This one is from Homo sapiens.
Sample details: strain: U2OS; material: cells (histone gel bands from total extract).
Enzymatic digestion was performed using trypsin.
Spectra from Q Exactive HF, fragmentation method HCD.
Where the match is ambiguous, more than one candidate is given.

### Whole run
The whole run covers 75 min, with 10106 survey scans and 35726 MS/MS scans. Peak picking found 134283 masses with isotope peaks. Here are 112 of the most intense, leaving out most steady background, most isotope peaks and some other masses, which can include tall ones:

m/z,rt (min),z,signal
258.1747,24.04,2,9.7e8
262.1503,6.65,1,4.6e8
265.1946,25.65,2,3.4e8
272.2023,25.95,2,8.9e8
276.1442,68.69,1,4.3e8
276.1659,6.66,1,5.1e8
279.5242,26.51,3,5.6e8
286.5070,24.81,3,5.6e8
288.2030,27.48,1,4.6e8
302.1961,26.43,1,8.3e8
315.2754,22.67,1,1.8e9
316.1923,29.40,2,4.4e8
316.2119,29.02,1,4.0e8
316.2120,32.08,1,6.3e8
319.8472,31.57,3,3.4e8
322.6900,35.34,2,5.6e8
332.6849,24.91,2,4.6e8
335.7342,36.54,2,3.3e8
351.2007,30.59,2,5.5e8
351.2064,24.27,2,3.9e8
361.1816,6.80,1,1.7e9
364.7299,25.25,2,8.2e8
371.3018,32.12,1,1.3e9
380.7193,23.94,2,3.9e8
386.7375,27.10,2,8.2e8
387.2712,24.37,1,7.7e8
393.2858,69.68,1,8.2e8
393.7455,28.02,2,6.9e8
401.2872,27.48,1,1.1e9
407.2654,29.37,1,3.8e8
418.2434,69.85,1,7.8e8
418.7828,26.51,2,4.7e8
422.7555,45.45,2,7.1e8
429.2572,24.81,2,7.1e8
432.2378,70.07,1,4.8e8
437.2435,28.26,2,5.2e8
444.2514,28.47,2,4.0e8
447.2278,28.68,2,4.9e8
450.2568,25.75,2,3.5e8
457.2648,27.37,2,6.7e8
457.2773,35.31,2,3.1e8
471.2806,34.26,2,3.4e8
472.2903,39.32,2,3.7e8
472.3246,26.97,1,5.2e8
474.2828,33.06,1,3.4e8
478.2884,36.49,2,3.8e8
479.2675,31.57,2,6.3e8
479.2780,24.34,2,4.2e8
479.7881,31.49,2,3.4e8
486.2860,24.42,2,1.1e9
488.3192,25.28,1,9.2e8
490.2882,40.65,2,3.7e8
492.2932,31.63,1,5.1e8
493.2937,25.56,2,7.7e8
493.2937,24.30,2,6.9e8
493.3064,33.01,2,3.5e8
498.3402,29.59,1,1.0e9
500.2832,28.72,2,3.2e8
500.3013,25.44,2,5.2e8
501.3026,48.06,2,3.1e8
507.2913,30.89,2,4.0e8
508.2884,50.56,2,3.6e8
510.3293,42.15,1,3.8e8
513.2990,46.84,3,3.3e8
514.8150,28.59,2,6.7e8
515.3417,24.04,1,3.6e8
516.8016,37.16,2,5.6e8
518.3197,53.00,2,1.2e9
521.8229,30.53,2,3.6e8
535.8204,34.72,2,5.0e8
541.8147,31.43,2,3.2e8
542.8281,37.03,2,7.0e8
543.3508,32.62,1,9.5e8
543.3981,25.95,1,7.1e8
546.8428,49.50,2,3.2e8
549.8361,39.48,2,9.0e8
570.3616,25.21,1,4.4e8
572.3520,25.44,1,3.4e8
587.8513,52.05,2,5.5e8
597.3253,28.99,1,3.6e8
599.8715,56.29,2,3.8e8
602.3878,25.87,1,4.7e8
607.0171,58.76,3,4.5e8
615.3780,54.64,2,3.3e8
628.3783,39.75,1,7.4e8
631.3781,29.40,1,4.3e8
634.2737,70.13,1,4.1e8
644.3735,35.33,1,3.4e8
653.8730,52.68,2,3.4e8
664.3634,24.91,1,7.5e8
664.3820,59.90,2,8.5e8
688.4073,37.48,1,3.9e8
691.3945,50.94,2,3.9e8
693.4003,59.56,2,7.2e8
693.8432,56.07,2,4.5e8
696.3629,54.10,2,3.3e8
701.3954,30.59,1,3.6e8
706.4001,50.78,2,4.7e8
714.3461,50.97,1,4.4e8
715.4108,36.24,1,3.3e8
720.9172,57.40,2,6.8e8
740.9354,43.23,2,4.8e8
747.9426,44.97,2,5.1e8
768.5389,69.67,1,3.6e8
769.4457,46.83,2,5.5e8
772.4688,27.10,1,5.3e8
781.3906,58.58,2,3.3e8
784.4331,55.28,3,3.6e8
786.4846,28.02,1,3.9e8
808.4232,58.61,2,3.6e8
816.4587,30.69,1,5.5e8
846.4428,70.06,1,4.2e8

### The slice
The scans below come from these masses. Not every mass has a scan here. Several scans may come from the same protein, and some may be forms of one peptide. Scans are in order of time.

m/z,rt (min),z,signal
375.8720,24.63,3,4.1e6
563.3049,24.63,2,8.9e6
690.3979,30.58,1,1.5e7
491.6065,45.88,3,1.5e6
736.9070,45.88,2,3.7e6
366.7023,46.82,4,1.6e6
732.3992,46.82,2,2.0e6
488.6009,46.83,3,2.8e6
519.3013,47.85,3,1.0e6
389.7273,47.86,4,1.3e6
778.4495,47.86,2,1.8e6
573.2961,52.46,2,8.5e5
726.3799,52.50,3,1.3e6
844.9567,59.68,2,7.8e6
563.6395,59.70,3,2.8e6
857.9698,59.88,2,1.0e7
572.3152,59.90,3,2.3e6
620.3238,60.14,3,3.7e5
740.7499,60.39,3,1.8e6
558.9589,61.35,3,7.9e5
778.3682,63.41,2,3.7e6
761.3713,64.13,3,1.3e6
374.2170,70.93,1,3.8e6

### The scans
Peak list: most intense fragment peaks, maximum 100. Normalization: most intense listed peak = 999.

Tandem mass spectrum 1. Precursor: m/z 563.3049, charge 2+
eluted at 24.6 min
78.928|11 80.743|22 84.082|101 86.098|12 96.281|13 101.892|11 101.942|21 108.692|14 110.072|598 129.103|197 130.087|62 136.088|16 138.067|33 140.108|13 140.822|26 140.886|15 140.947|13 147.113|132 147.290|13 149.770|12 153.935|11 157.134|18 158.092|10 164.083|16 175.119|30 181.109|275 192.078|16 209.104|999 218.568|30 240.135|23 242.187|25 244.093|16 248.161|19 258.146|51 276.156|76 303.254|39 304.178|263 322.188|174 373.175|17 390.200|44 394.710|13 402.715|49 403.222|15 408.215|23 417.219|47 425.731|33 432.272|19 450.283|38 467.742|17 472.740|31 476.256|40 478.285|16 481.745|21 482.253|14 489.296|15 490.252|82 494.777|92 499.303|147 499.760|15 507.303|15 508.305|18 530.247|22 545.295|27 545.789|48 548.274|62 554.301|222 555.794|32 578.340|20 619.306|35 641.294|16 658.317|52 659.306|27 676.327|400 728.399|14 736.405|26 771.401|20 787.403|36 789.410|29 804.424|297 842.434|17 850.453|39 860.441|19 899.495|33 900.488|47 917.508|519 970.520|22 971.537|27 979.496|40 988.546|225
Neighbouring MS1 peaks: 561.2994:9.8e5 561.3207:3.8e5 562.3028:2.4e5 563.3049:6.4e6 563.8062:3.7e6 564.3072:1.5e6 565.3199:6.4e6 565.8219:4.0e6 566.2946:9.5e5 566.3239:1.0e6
Sequence: HALKGAGTNEK, 0.99
Assigned peaks: immonium K-NH3 at 84.082; immonium L/I at 86.098; immonium H at 110.072; y1-H2O at 129.103; y1-NH3 at 130.087; y1 at 147.113; a2 at 181.109; b2 at 209.104; int(LK) at 242.187; int(NE) at 244.093; y2-H2O at 258.146; y2 at 276.156; b3-H2O at 304.178; b3 at 322.188; y3-NH3 at 373.175; y3 at 390.200; y8^2 at 402.715; b9-NH3^2 at 417.219; b9^2 at 425.731; b4-H2O at 432.272; b4 at 450.283; b5-H2O at 489.296; b10^2 at 490.252; y10^2 at 494.777; b5 at 507.303; y5 at 548.274; precursor-H2O^2 at 554.301; b6 at 578.340; y6 at 619.306; y7-H2O at 658.317; y7-NH3 at 659.306; y7 at 676.327; b8 at 736.405; y8-NH3 at 787.403; y8 at 804.424; b9 at 850.453; y9-H2O at 899.495; y9-NH3 at 900.488; y9 at 917.508; b10 at 979.496; y10 at 988.546

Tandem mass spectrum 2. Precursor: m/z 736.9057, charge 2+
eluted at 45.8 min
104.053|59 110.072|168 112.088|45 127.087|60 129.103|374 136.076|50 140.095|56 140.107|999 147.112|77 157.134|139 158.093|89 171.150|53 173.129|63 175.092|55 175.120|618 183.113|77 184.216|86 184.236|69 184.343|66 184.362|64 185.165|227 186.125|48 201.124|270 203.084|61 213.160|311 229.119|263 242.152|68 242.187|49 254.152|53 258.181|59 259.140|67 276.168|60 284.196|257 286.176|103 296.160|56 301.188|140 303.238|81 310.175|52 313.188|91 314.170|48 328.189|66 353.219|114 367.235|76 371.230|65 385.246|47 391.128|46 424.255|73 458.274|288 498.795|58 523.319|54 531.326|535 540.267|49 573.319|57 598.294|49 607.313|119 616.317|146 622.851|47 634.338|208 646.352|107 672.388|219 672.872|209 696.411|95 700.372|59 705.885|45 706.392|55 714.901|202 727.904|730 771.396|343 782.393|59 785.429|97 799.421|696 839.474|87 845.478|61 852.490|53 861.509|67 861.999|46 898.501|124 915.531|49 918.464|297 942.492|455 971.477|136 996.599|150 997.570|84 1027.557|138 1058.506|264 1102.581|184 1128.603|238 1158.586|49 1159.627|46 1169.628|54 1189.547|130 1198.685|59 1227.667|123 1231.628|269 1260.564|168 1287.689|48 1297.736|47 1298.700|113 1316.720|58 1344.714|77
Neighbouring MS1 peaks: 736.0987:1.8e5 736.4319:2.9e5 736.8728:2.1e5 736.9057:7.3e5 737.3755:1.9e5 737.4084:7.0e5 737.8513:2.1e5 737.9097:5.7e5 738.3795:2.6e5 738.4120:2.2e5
Sequence: KIEK[Propionyl]FHSQLMR, 0.90
Assigned peaks: immonium M at 104.053; immonium H at 110.072; immonium R-NH3 at 112.088; y1-NH3 at 158.093; y1 at 175.120; b2 at 242.187; b3-H2O at 353.219; b3 at 371.230; y9-H2O^2 at 607.313; y9^2 at 616.317; y5 at 634.338; precursor-H2O^2 at 727.904; y6 at 771.396; b6 at 839.474; y7 at 918.464; y8 at 1102.581; y9 at 1231.628; b10 at 1298.700; y10 at 1344.714

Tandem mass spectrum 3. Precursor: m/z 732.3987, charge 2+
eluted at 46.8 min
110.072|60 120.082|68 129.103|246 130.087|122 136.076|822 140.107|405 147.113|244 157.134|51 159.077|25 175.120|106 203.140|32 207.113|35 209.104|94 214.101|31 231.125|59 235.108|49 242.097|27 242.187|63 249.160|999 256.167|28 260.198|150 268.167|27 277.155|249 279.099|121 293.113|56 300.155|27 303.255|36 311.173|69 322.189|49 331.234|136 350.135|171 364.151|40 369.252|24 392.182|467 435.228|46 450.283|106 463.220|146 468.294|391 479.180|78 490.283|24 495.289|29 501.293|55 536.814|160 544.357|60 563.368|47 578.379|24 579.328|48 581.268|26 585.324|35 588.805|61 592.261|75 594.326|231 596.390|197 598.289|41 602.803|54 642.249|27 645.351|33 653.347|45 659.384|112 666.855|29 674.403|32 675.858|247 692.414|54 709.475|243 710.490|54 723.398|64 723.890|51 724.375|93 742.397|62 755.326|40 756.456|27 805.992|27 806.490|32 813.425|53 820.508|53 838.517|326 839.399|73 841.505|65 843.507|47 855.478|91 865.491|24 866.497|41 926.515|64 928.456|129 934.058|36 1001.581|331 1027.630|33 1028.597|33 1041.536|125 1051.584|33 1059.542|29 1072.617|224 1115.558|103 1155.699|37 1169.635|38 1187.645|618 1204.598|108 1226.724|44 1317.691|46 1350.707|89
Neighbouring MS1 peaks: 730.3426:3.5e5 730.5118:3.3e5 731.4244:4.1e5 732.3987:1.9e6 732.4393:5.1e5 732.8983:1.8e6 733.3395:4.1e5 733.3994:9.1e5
Sequence: LYDAYELKHALK, 0.99
Assigned peaks: immonium H at 110.072; y1-H2O at 129.103; y1-NH3 at 130.087; immonium Y at 136.076; y1 at 147.113; int(AY-CO) at 207.113; int(HA) at 209.104; int(AY) at 235.108; y2-H2O at 242.187; a2 at 249.160; y2 at 260.198; b2 at 277.155; int(YD) at 279.099; int(YE) at 293.113; int(HAL) at 322.189; y3 at 331.234; int(YDA) at 350.135; int(AYE) at 364.151; b3 at 392.182; a4 at 435.228; y4-H2O at 450.283; b4 at 463.220; y4 at 468.294; int(DAYE) at 479.180; y8^2 at 501.293; y9^2 at 536.814; y10-H2O^2 at 585.324; y10^2 at 594.326; y5 at 596.390; b10^2 at 602.803; y11-H2O^2 at 666.855; y11^2 at 675.858; y6 at 709.475; precursor-H2O^2 at 723.398; precursor-NH3^2 at 723.890; b6 at 755.326; y7-H2O at 820.508; y7 at 838.517; y8 at 1001.581; y9 at 1072.617; b9-H2O at 1115.558; y10-H2O at 1169.635; y10 at 1187.645; b10 at 1204.598; b11 at 1317.691; y11 at 1350.707

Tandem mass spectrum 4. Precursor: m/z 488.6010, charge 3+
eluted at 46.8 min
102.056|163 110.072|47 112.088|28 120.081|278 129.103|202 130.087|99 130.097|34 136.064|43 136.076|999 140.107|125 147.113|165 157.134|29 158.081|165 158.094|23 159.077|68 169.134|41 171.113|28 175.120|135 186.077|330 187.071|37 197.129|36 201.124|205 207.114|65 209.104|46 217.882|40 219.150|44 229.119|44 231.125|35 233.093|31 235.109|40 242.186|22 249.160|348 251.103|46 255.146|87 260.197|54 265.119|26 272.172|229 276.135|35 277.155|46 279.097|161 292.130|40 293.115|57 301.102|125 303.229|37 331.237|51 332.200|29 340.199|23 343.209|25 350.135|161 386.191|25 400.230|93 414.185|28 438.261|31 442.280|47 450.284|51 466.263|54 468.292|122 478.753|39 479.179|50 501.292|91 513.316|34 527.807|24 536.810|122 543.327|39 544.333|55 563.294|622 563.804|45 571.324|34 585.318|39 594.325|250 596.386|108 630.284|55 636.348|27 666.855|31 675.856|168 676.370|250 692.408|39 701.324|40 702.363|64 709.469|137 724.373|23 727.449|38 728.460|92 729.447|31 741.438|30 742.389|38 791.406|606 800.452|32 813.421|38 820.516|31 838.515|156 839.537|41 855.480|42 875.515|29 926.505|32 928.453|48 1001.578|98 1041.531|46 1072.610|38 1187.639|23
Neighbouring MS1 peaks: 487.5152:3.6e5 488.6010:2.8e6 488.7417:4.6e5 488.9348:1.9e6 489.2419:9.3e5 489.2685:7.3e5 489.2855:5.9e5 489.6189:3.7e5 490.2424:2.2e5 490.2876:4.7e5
Same neutral mass as scan 3, at another charge and at about the same time. The peaks in common include that scan's y7, y8, y8^2, y9, y9^2, y10, y10^2 and y11^2.
Sequence: LYDAYELKHALK, 0.99
Assigned peaks: immonium E at 102.056; immonium H at 110.072; y1-H2O at 129.103; y1-NH3 at 130.087; immonium Y at 136.076; y1 at 147.113; y2-H2O at 242.186; a2 at 249.160; y2 at 260.197; b2 at 277.155; y3 at 331.237; int(YDA) at 350.135; y4-H2O at 450.284; y4 at 468.292; int(DAYE) at 479.179; y8^2 at 501.292; y9-H2O^2 at 527.807; y9^2 at 536.810; y10-H2O^2 at 585.318; y10^2 at 594.325; y5 at 596.386; y11-H2O^2 at 666.855; y11^2 at 675.856; y6 at 709.469; y7-H2O at 820.516; y7 at 838.515; y8 at 1001.578; y9 at 1072.610; y10 at 1187.639

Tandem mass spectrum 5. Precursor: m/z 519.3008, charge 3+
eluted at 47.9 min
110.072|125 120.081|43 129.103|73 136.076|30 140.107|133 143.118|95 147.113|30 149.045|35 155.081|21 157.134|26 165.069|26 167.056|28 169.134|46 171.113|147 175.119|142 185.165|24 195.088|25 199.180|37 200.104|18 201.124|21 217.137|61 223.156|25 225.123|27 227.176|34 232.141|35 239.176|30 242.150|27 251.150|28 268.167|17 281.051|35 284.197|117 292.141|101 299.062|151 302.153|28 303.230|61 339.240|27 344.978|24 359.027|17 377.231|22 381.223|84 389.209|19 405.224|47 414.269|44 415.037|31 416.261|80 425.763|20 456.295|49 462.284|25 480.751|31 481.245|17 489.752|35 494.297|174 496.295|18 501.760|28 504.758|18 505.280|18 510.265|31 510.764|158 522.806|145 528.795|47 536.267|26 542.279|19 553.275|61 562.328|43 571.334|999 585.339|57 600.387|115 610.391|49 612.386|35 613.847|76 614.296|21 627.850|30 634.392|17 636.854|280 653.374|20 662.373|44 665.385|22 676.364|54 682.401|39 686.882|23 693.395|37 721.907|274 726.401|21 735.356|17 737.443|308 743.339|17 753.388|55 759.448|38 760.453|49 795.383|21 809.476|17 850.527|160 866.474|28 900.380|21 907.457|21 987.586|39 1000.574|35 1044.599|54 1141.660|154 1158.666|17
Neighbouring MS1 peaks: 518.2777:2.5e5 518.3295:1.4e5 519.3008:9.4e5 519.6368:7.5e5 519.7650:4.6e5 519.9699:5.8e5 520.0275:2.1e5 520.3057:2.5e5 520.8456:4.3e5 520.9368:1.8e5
Sequence: IGIMPGHIHK[Propionyl]K[Propionyl]GR, 0.90
Assigned peaks: immonium H at 110.072; a2 at 143.118; int(PG) at 155.081; b2 at 171.113; y1 at 175.119; int(GH) at 195.088; int(HI-CO) at 223.156; y2 at 232.141; int(K[Propionyl]G) at 242.150; int(HI) at 251.150; b3 at 284.197; int(PGH) at 292.141; int(GIM) at 302.153; int(PGHI) at 405.224; y3 at 416.261; y6^2 at 425.763; y7^2 at 494.297; y8^2 at 522.806; y9^2 at 571.334; y4 at 600.387; y10^2 at 636.854; y11^2 at 693.395; y12^2 at 721.907; int(PGHIHK[Propionyl]) at 726.401; y5 at 737.443; y6 at 850.527; y7 at 987.586; y8 at 1044.599; y9 at 1141.660

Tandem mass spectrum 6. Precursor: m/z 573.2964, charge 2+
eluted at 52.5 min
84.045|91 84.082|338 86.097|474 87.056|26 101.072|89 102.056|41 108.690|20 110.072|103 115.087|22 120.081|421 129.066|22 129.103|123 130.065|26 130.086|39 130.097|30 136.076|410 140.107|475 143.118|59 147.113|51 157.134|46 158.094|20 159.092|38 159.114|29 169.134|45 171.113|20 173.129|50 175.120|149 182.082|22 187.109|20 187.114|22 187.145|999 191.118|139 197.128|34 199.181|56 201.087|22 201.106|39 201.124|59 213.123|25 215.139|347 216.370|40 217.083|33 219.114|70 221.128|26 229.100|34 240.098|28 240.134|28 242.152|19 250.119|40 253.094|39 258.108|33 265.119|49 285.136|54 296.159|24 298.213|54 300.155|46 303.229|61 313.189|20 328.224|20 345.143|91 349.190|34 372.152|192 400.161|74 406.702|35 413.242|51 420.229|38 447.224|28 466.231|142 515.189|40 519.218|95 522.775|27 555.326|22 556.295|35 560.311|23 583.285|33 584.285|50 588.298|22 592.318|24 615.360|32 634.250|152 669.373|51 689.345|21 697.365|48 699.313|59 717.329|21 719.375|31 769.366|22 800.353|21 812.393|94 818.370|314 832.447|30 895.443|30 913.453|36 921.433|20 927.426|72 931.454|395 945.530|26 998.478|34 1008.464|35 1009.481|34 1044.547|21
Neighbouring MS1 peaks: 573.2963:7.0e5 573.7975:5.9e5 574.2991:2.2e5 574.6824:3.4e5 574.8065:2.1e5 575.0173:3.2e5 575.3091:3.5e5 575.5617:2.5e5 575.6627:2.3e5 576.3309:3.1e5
Sequence: TLLK[Propionyl]DFHDT, 0.90
Assigned peaks: immonium L/I at 86.097; y1-H2O at 102.056; immonium H at 110.072; immonium F at 120.081; a2 at 187.145; b2-H2O at 197.128; b2 at 215.139; y2-H2O at 217.083; int(HD) at 253.094; int(FH) at 285.136; int(LK[Propionyl]) at 298.213; int(K[Propionyl]D) at 300.155; b3 at 328.224; y3 at 372.152; int(DFH) at 400.161; int(LK[Propionyl]D) at 413.242; int(K[Propionyl]DF) at 447.224; y7^2 at 466.231; int(DFHD) at 515.189; y4 at 519.218; y8^2 at 522.775; int(LK[Propionyl]DF) at 560.311; int(K[Propionyl]DFH) at 584.285; y5 at 634.250; y6-H2O at 800.353; y6 at 818.370; y7 at 931.454; y8 at 1044.547

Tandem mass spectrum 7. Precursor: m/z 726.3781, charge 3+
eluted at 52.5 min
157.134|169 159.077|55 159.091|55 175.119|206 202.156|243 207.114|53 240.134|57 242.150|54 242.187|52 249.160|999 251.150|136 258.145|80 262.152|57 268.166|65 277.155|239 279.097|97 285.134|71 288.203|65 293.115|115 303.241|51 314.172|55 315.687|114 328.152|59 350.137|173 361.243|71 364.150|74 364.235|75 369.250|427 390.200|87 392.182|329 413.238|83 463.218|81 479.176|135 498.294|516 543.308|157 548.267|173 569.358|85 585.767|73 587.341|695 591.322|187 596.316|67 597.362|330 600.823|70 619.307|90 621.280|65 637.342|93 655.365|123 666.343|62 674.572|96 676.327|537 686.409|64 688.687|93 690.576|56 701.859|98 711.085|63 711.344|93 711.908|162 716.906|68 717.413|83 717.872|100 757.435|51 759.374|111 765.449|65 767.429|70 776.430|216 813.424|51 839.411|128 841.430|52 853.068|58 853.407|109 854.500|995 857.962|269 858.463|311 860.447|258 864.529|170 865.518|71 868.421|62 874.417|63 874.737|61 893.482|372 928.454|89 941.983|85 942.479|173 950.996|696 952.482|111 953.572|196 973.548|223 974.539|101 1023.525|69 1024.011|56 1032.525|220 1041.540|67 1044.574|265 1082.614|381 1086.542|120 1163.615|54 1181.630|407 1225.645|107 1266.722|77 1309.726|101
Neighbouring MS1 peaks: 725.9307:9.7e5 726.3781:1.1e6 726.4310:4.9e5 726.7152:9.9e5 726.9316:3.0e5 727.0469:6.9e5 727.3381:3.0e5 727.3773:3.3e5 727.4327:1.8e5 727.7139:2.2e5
Against scan 3, the neutral mass is about 713.33 Da heavier. Recurring here: that scan's b2, b3 and b4. Shifted by that mass, divided by the ion's charge: scan 3's y1 to 860.447 (y8 here), y3 to 1044.574 (y10 here), y4 to 1181.630 (y11 here), y5 to 1309.726 (y12 here), y8^2 to 857.962 (y15^2 here).
Sequence: LYDAYELKHALK[Propionyl]GAGTNEK, 0.90
Assigned peaks: int(GT) at 159.077; int(K[Propionyl]G) at 242.150; int(LK) at 242.187; a2 at 249.160; y2-H2O at 258.145; b2 at 277.155; int(YD) at 279.097; int(YE) at 293.115; int(YDA) at 350.137; int(AYE) at 364.150; int(ALK[Propionyl]) at 369.250; y3 at 390.200; b3 at 392.182; b4 at 463.218; int(DAYE) at 479.176; y5 at 548.267; y11^2 at 591.322; y6 at 619.307; y12^2 at 655.365; y7 at 676.327; y18^3 at 688.687; y13^2 at 711.908; y14-H2O^2 at 767.429; y14^2 at 776.430; y15^2 at 857.962; y15^2 iso1 at 858.463; y8 at 860.447; y16^2 at 893.482; y17-H2O^2 at 941.983; y17-H2O^2 iso1 at 942.479; y17^2 at 950.996; y18-H2O^2 at 1023.525; y18-NH3^2 at 1024.011; y18^2 at 1032.525; y10 at 1044.574; y11-H2O at 1163.615; y11 at 1181.630; y12 at 1309.726

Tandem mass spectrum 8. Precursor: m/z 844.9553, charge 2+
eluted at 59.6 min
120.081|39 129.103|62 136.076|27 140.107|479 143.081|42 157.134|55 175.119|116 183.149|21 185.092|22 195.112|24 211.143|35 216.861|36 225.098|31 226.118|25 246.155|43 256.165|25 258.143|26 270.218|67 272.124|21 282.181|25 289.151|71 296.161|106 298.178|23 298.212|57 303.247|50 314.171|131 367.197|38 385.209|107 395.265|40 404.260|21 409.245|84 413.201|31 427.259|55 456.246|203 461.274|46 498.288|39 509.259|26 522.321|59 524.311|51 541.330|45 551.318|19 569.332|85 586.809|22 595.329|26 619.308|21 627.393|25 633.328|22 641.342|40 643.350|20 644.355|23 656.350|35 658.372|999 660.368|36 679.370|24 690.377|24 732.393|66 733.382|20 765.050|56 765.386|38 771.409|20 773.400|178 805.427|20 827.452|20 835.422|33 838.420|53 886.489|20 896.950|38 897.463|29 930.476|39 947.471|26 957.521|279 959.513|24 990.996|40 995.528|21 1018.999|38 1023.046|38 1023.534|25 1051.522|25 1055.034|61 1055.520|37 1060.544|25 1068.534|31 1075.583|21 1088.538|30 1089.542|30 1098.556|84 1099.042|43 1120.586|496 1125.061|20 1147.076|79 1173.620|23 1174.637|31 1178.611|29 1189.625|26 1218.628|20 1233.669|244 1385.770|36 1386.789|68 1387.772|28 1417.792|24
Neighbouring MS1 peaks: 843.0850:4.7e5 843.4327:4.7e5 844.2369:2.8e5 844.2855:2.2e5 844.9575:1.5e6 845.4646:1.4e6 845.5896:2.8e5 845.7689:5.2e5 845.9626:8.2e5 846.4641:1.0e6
Sequence: AAEK[Propionyl]LYLADPMK[Propionyl]AR, 0.90
Assigned peaks: immonium Y at 136.076; b2 at 143.081; y1 at 175.119; y2 at 246.155; int(K[Propionyl]A) at 256.165; int(K[Propionyl]L-CO) at 270.218; b3 at 272.124; int(EK[Propionyl]-H2O) at 296.161; int(K[Propionyl]L) at 298.212; int(EK[Propionyl]) at 314.171; int(AEK[Propionyl]-H2O) at 367.197; int(AEK[Propionyl]) at 385.209; int(EK[Propionyl]L-H2O) at 409.245; int(EK[Propionyl]L) at 427.259; b4 at 456.246; int(K[Propionyl]LY) at 461.274; b5-H2O at 551.318; b5 at 569.332; y5-NH3 at 641.342; y5 at 658.372; b6 at 732.393; y6 at 773.400; y8 at 957.521; y9 at 1120.586; y10 at 1233.669; y11 at 1417.792

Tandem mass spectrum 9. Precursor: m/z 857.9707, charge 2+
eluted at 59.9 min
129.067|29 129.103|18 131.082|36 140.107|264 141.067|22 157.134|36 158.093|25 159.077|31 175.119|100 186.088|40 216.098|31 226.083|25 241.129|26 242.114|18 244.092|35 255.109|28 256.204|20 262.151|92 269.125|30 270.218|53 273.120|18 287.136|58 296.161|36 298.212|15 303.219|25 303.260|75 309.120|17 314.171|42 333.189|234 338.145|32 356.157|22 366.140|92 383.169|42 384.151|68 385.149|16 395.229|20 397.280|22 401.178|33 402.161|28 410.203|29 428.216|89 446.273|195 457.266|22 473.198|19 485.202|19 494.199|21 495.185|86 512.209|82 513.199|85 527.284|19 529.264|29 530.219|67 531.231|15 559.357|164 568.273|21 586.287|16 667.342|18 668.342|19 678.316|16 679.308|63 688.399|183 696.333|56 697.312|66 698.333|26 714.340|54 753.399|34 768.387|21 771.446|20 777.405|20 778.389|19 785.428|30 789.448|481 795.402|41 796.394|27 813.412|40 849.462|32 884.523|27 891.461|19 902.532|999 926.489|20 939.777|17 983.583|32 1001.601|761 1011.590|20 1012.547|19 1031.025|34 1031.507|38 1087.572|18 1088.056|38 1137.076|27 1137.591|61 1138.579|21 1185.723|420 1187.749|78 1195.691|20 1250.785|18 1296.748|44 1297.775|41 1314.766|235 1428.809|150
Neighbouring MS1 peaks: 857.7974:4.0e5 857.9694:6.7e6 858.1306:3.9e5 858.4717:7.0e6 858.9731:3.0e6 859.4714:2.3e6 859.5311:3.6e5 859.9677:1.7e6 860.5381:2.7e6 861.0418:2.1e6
Sequence: GAGTNEK[Propionyl]VLTEIIASR, 0.90
Assigned peaks: b2 at 129.067; int(GT-CO) at 131.082; int(GT-H2O) at 141.067; a3 at 158.093; int(GT) at 159.077; y1 at 175.119; b3 at 186.088; int(TN) at 216.098; int(NE-H2O) at 226.083; int(NE) at 244.092; int(GTN-H2O) at 255.109; y2 at 262.151; b4-H2O at 269.125; int(GTN) at 273.120; b4 at 287.136; int(EK[Propionyl]-H2O) at 296.161; int(IIA) at 298.212; int(EK[Propionyl]) at 314.171; y3 at 333.189; b5-H2O at 383.169; b5-NH3 at 384.151; int(K[Propionyl]VL) at 397.280; b5 at 401.178; int(GTNE) at 402.161; int(NEK[Propionyl]-H2O) at 410.203; int(NEK[Propionyl]) at 428.216; y4 at 446.273; int(LTEI) at 457.266; b6-H2O at 512.209; b6-NH3 at 513.199; int(NEK[Propionyl]V) at 527.284; int(TNEK[Propionyl]) at 529.264; b6 at 530.219; y5 at 559.357; y6 at 688.399; b7-H2O at 696.333; b7-NH3 at 697.312; b7 at 714.340; y14-NH3^2 at 785.428; y7 at 789.448; b8-H2O at 795.402; b8 at 813.412; precursor-NH3^2 at 849.462; y8-H2O at 884.523; y8 at 902.532; b9 at 926.489; y9-H2O at 983.583; y9 at 1001.601; b11-H2O at 1138.579; y10 at 1185.723; y11-H2O at 1296.748; y11 at 1314.766; y12 at 1428.809

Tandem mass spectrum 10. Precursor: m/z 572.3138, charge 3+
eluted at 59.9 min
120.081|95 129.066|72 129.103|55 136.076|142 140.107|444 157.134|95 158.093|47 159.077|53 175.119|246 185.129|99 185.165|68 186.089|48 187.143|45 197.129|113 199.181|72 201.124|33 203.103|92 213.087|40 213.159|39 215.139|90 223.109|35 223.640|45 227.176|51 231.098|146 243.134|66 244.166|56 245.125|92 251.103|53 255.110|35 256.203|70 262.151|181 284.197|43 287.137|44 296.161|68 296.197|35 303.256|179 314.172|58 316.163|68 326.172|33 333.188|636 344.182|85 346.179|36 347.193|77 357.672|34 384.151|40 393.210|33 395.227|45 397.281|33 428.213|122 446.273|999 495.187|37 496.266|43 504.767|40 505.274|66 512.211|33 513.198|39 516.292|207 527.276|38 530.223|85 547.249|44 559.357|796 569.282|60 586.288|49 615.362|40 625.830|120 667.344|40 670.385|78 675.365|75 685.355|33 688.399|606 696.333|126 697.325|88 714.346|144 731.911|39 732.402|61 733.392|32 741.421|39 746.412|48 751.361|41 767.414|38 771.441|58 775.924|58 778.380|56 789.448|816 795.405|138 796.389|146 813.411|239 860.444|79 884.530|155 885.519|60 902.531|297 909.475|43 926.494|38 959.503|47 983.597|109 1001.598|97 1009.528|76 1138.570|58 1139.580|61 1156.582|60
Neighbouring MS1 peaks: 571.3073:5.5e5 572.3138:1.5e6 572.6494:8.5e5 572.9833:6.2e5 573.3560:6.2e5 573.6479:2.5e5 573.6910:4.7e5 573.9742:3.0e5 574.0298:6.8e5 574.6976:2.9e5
The same neutral mass as scan 9, at another charge and at about the same time. Recurring here: scan 9's y2, y3, y4, y5, y6, y7, y8 and y9.
Sequence: GAGTNEK[Propionyl]VLTEIIASR, 0.90
Assigned peaks: b2 at 129.066; int(IA-CO) at 157.134; a3 at 158.093; int(GT) at 159.077; y1 at 175.119; int(IA) at 185.129; int(VL-CO) at 185.165; b3 at 186.089; int(LT-CO) at 187.143; int(LT-H2O) at 197.129; int(II-CO) at 199.181; int(TE-CO) at 203.103; int(TE-H2O) at 213.087; int(VL) at 213.159; int(LT) at 215.139; y4^2 at 223.640; int(II) at 227.176; int(TE) at 231.098; int(EI) at 243.134; y2-NH3 at 245.125; int(K[Propionyl]V-CO) at 256.203; y2 at 262.151; int(K[Propionyl]V) at 284.197; b4 at 287.137; int(EK[Propionyl]-H2O) at 296.161; int(EK[Propionyl]) at 314.172; y3-NH3 at 316.163; int(LTE-H2O) at 326.172; y3 at 333.188; int(LTE) at 344.182; b7^2 at 357.672; b5-NH3 at 384.151; y7^2 at 395.227; int(K[Propionyl]VL) at 397.281; int(NEK[Propionyl]) at 428.213; y4 at 446.273; b10-H2O^2 at 505.274; b6-H2O at 512.211; b6-NH3 at 513.198; b6 at 530.223; y5 at 559.357; y6-H2O at 670.385; y6 at 688.399; b7-H2O at 696.333; b7 at 714.346; y7-H2O at 771.441; y7 at 789.448; b8-H2O at 795.405; b8-NH3 at 796.389; b8 at 813.411; y8 at 902.531; b9-NH3 at 909.475; b9 at 926.494; y9-H2O at 983.597; y9 at 1001.598; b10-H2O at 1009.528; b11-H2O at 1138.570; b11-H2O iso1 at 1139.580; b11 at 1156.582

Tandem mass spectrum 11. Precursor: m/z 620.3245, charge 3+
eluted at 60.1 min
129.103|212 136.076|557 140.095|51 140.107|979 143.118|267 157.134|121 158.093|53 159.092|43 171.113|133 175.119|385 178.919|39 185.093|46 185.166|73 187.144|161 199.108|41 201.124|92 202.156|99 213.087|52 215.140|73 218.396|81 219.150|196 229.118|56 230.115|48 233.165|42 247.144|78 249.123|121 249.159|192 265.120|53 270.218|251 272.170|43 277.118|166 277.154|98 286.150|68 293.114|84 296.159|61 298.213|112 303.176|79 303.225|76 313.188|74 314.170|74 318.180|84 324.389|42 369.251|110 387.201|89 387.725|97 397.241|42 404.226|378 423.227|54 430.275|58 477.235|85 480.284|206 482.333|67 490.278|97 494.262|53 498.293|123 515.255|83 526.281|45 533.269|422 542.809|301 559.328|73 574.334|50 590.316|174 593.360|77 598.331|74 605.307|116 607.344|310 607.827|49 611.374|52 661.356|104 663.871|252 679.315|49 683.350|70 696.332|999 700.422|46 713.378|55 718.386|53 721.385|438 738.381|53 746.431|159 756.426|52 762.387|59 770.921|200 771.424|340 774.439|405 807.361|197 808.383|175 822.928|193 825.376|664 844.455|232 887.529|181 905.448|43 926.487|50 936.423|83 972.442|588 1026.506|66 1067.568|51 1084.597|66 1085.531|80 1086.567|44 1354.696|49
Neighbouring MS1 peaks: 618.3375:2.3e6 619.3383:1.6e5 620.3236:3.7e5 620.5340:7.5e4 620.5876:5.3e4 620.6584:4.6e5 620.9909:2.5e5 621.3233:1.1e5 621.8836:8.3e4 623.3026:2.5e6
Sequence: LYEK[Propionyl]K[Propionyl]IFEYETQR, 0.90
Assigned peaks: immonium Y at 136.076; y1-NH3 at 158.093; y1 at 175.119; a2 at 249.159; b2 at 277.154; y2-NH3 at 286.150; y2 at 303.176; y3-NH3 at 387.201; b5^2 at 387.725; y3 at 404.226; int(YEK[Propionyl]) at 477.235; int(EK[Propionyl]K[Propionyl]-H2O) at 480.284; int(K[Propionyl]K[Propionyl]I) at 482.333; int(EK[Propionyl]K[Propionyl]) at 498.293; y4-H2O at 515.255; y4 at 533.269; b4 at 590.316; int(EK[Propionyl]K[Propionyl]I) at 611.374; int(YEK[Propionyl]K[Propionyl]) at 661.356; y5-NH3 at 679.315; y5 at 696.332; y10-H2O^2 at 718.386; b5-H2O at 756.426; b5 at 774.439; y6-H2O at 807.361; y6 at 825.376; b6 at 887.529; y7 at 972.442; y8 at 1085.531

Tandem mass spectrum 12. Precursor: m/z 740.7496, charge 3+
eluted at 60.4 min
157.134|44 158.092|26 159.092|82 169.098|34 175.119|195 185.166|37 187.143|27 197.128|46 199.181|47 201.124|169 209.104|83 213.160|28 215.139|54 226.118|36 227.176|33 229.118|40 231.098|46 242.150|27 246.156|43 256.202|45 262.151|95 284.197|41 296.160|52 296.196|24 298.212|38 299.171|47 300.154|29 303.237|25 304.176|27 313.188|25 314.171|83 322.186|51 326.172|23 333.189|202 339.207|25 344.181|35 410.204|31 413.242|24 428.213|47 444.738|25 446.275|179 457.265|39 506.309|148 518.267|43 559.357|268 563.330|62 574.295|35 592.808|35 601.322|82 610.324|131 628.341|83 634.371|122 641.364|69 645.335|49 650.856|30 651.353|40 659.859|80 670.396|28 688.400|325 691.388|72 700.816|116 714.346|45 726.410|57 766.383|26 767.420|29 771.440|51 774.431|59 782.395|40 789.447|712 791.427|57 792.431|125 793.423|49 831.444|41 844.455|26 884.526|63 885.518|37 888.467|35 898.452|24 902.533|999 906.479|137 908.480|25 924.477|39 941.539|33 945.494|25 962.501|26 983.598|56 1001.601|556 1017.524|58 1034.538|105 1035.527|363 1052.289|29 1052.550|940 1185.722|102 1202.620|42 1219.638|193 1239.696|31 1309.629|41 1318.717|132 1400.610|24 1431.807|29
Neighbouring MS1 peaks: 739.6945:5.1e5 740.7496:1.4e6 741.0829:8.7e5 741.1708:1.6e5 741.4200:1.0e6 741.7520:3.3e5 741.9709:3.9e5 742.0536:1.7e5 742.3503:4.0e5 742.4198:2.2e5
Relative to scan 9, the neutral mass is about 505.30 Da heavier. Shared peaks include scan 9's y3, y4, y5, y6, y7, y8, y9 and y10. Moved by the same mass: scan 9's b2 to 634.371 (b6 here), b3 to 691.388 (b7 here), b4 to 792.431 (b8 here), b5 to 906.479 (b9 here), b6 to 1035.527 (b10 here).
Sequence: HALK[Propionyl]GAGTNEK[Propionyl]VLTEIIASR, 0.90
Assigned peaks: y1-NH3 at 158.092; y1 at 175.119; int(VL-CO) at 185.166; int(LT-CO) at 187.143; int(LT-H2O) at 197.128; int(II-CO) at 199.181; b2 at 209.104; int(VL) at 213.160; int(LT) at 215.139; int(II) at 227.176; int(TE) at 231.098; int(K[Propionyl]G) at 242.150; int(K[Propionyl]V-CO) at 256.202; y2 at 262.151; int(K[Propionyl]V) at 284.197; int(EK[Propionyl]-H2O) at 296.160; int(LK[Propionyl]) at 298.212; b3-H2O at 304.176; int(K[Propionyl]GA) at 313.188; int(EK[Propionyl]) at 314.171; b3 at 322.186; int(LTE-H2O) at 326.172; y3 at 333.189; int(LTE) at 344.181; int(NEK[Propionyl]-H2O) at 410.204; int(EK[Propionyl]V) at 413.242; int(NEK[Propionyl]) at 428.213; b9-H2O^2 at 444.738; y4 at 446.275; int(LTEI) at 457.265; b4 at 506.309; b10^2 at 518.267; y5 at 559.357; b5 at 563.330; b11-H2O^2 at 601.322; b11^2 at 610.324; b6 at 634.371; b12-H2O^2 at 650.856; b12-NH3^2 at 651.353; b12^2 at 659.859; y6-H2O at 670.396; y6 at 688.400; b7 at 691.388; y7-H2O at 771.440; b8-H2O at 774.431; y7 at 789.447; b8 at 792.431; b15^2 at 831.444; y8-H2O at 884.526; b9-H2O at 888.467; y8 at 902.533; b9 at 906.479; y9-H2O at 983.598; y9 at 1001.601; b10 at 1035.527; y10 at 1185.722; b11-NH3 at 1202.620; b11 at 1219.638; b12 at 1318.717; b13 at 1431.807

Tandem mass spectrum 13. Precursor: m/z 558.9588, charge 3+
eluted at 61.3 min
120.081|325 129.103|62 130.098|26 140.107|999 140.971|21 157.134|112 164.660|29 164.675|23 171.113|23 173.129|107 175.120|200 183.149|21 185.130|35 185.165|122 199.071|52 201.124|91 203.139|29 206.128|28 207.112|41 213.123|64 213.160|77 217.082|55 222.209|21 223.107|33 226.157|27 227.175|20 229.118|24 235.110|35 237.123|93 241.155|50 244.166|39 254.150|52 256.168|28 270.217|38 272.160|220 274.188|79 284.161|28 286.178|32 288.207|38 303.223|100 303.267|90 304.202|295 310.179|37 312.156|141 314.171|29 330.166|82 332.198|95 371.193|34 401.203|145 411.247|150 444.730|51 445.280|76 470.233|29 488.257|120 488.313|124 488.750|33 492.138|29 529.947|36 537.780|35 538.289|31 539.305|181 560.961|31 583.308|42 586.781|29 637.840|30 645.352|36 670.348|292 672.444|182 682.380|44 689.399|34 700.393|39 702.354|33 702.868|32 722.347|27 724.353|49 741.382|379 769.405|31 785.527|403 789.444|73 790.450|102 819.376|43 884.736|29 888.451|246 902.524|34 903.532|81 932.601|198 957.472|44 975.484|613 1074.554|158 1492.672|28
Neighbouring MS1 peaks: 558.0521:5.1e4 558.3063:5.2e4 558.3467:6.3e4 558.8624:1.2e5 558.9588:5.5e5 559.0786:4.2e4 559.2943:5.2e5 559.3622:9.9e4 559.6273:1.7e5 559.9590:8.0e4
Sequence: SK[Propionyl]ESLVSFAMQHVR, 0.90
Assigned peaks: immonium F at 120.081; int(SL-CO) at 173.129; y1 at 175.120; int(LV-CO) at 185.165; int(ES-H2O) at 199.071; int(SL) at 201.124; y3^2 at 206.128; int(SF-CO) at 207.112; int(LV) at 213.160; int(ES) at 217.082; int(SF) at 235.110; a2 at 244.166; b2-H2O at 254.150; b2 at 272.160; y2 at 274.188; int(K[Propionyl]E-CO) at 286.178; int(ESL-H2O) at 312.156; int(K[Propionyl]E) at 314.171; int(ESL) at 330.166; y6^2 at 371.193; b3 at 401.203; y3 at 411.247; y7^2 at 444.730; y13^3 at 529.947; y9^2 at 537.780; y4 at 539.305; b5-H2O at 583.308; y11^2 at 637.840; y5 at 670.348; b6-H2O at 682.380; b6 at 700.393; y12^2 at 702.354; y6-NH3 at 724.353; y6 at 741.382; b7-H2O at 769.405; y7 at 888.451; y8-H2O at 957.472; y8 at 975.484; y9 at 1074.554

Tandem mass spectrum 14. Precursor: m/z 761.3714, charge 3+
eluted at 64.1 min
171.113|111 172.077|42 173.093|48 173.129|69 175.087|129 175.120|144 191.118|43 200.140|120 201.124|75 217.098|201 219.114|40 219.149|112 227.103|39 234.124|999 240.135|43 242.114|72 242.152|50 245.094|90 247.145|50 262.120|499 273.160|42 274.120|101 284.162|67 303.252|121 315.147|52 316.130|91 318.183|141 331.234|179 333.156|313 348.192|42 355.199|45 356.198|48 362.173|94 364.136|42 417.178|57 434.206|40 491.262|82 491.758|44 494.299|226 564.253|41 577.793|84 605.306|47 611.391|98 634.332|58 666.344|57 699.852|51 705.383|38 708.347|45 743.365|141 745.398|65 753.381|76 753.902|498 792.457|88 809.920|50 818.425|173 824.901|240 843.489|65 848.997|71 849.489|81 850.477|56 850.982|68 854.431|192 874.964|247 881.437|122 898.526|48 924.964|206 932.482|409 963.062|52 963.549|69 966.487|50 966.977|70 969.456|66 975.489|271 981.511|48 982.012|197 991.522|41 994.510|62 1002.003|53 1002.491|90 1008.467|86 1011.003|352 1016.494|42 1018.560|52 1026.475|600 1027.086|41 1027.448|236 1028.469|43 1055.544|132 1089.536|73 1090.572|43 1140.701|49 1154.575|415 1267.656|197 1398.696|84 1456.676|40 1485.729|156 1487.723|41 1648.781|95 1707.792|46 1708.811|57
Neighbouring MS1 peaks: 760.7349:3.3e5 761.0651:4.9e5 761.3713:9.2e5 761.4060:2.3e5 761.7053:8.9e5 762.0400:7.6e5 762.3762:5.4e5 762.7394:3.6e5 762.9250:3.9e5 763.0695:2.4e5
Sequence: NFATSLYSMIKGDTSGDYK[Propionyl]K, 0.85; alternatively none of these, 0.15
Assigned peaks: int(AT) at 173.093; int(SL-CO) at 173.129; int(FA-CO) at 191.118; int(SL) at 201.124; int(FA) at 219.114; a2 at 234.124; b2-NH3 at 245.094; b2 at 262.120; b3-H2O at 315.147; b3-NH3 at 316.130; y2 at 331.234; b3 at 333.156; int(YK[Propionyl]) at 348.192; b4-NH3 at 417.178; b4 at 434.206; y3 at 494.299; y10^2 at 577.793; y11^2 at 634.332; y5 at 666.344; y12^2 at 699.852; y13^2 at 743.365; y6 at 753.381; y14^2 at 824.901; y7 at 854.431; y15^2 at 881.437; y16^2 at 924.964; y17-H2O^2 at 966.487; y17-NH3^2 at 966.977; y8 at 969.456; y17^2 at 975.489; y18-H2O^2 at 1002.003; y18-NH3^2 at 1002.491; y9-H2O at 1008.467; y18^2 at 1011.003; y9 at 1026.475; y10 at 1154.575; y11 at 1267.656; y12 at 1398.696; y13 at 1485.729; y14 at 1648.781

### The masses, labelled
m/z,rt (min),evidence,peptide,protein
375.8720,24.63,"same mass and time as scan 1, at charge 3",HALKGAGTNEK,ANXA5
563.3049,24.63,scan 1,HALKGAGTNEK,ANXA5
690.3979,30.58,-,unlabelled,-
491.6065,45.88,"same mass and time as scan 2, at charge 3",KIEK[Propionyl]FHSQLMR,SRP9
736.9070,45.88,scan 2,KIEK[Propionyl]FHSQLMR,SRP9
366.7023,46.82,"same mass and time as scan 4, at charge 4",LYDAYELKHALK,ANXA5
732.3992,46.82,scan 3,LYDAYELKHALK,ANXA5
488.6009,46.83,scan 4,LYDAYELKHALK,ANXA5
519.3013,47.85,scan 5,IGIMPGHIHK[Propionyl]K[Propionyl]GR,SUCLG1
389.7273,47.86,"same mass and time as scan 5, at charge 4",IGIMPGHIHK[Propionyl]K[Propionyl]GR,SUCLG1
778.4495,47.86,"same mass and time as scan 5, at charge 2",IGIMPGHIHK[Propionyl]K[Propionyl]GR,SUCLG1
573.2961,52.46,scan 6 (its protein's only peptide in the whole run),TLLK[Propionyl]DFHDT,ARIH2 (rests on one peptide)
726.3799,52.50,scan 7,LYDAYELKHALK[Propionyl]GAGTNEK,ANXA5
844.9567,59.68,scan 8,AAEK[Propionyl]LYLADPMK[Propionyl]AR,SRP9
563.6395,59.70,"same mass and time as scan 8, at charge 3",AAEK[Propionyl]LYLADPMK[Propionyl]AR,SRP9
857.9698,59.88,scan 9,GAGTNEK[Propionyl]VLTEIIASR,ANXA5
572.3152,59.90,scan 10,GAGTNEK[Propionyl]VLTEIIASR,ANXA5
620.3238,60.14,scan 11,LYEK[Propionyl]K[Propionyl]IFEYETQR,EMD
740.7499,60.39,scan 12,HALK[Propionyl]GAGTNEK[Propionyl]VLTEIIASR,ANXA5
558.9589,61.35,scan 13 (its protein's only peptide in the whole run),SK[Propionyl]ESLVSFAMQHVR,DNAJC10 (rests on one peptide)
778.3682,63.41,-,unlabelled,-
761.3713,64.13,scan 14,NFATSLYSMIKGDTSGDYK[Propionyl]K,ANXA5
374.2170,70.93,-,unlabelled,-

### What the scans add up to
- Scans 1, 3, 4, 7, 9, 10, 12 and 14: 6 peptides of Annexin A5 (ANXA5, P08758). These scans cover residues 90-117 and 291-310 of its 320 residues.
- Scans 2 and 8: 2 peptides of Signal recognition particle 9 kDa protein (SRP9, P49458). These scans cover residues 13-26 and 61-71 of its 86 residues.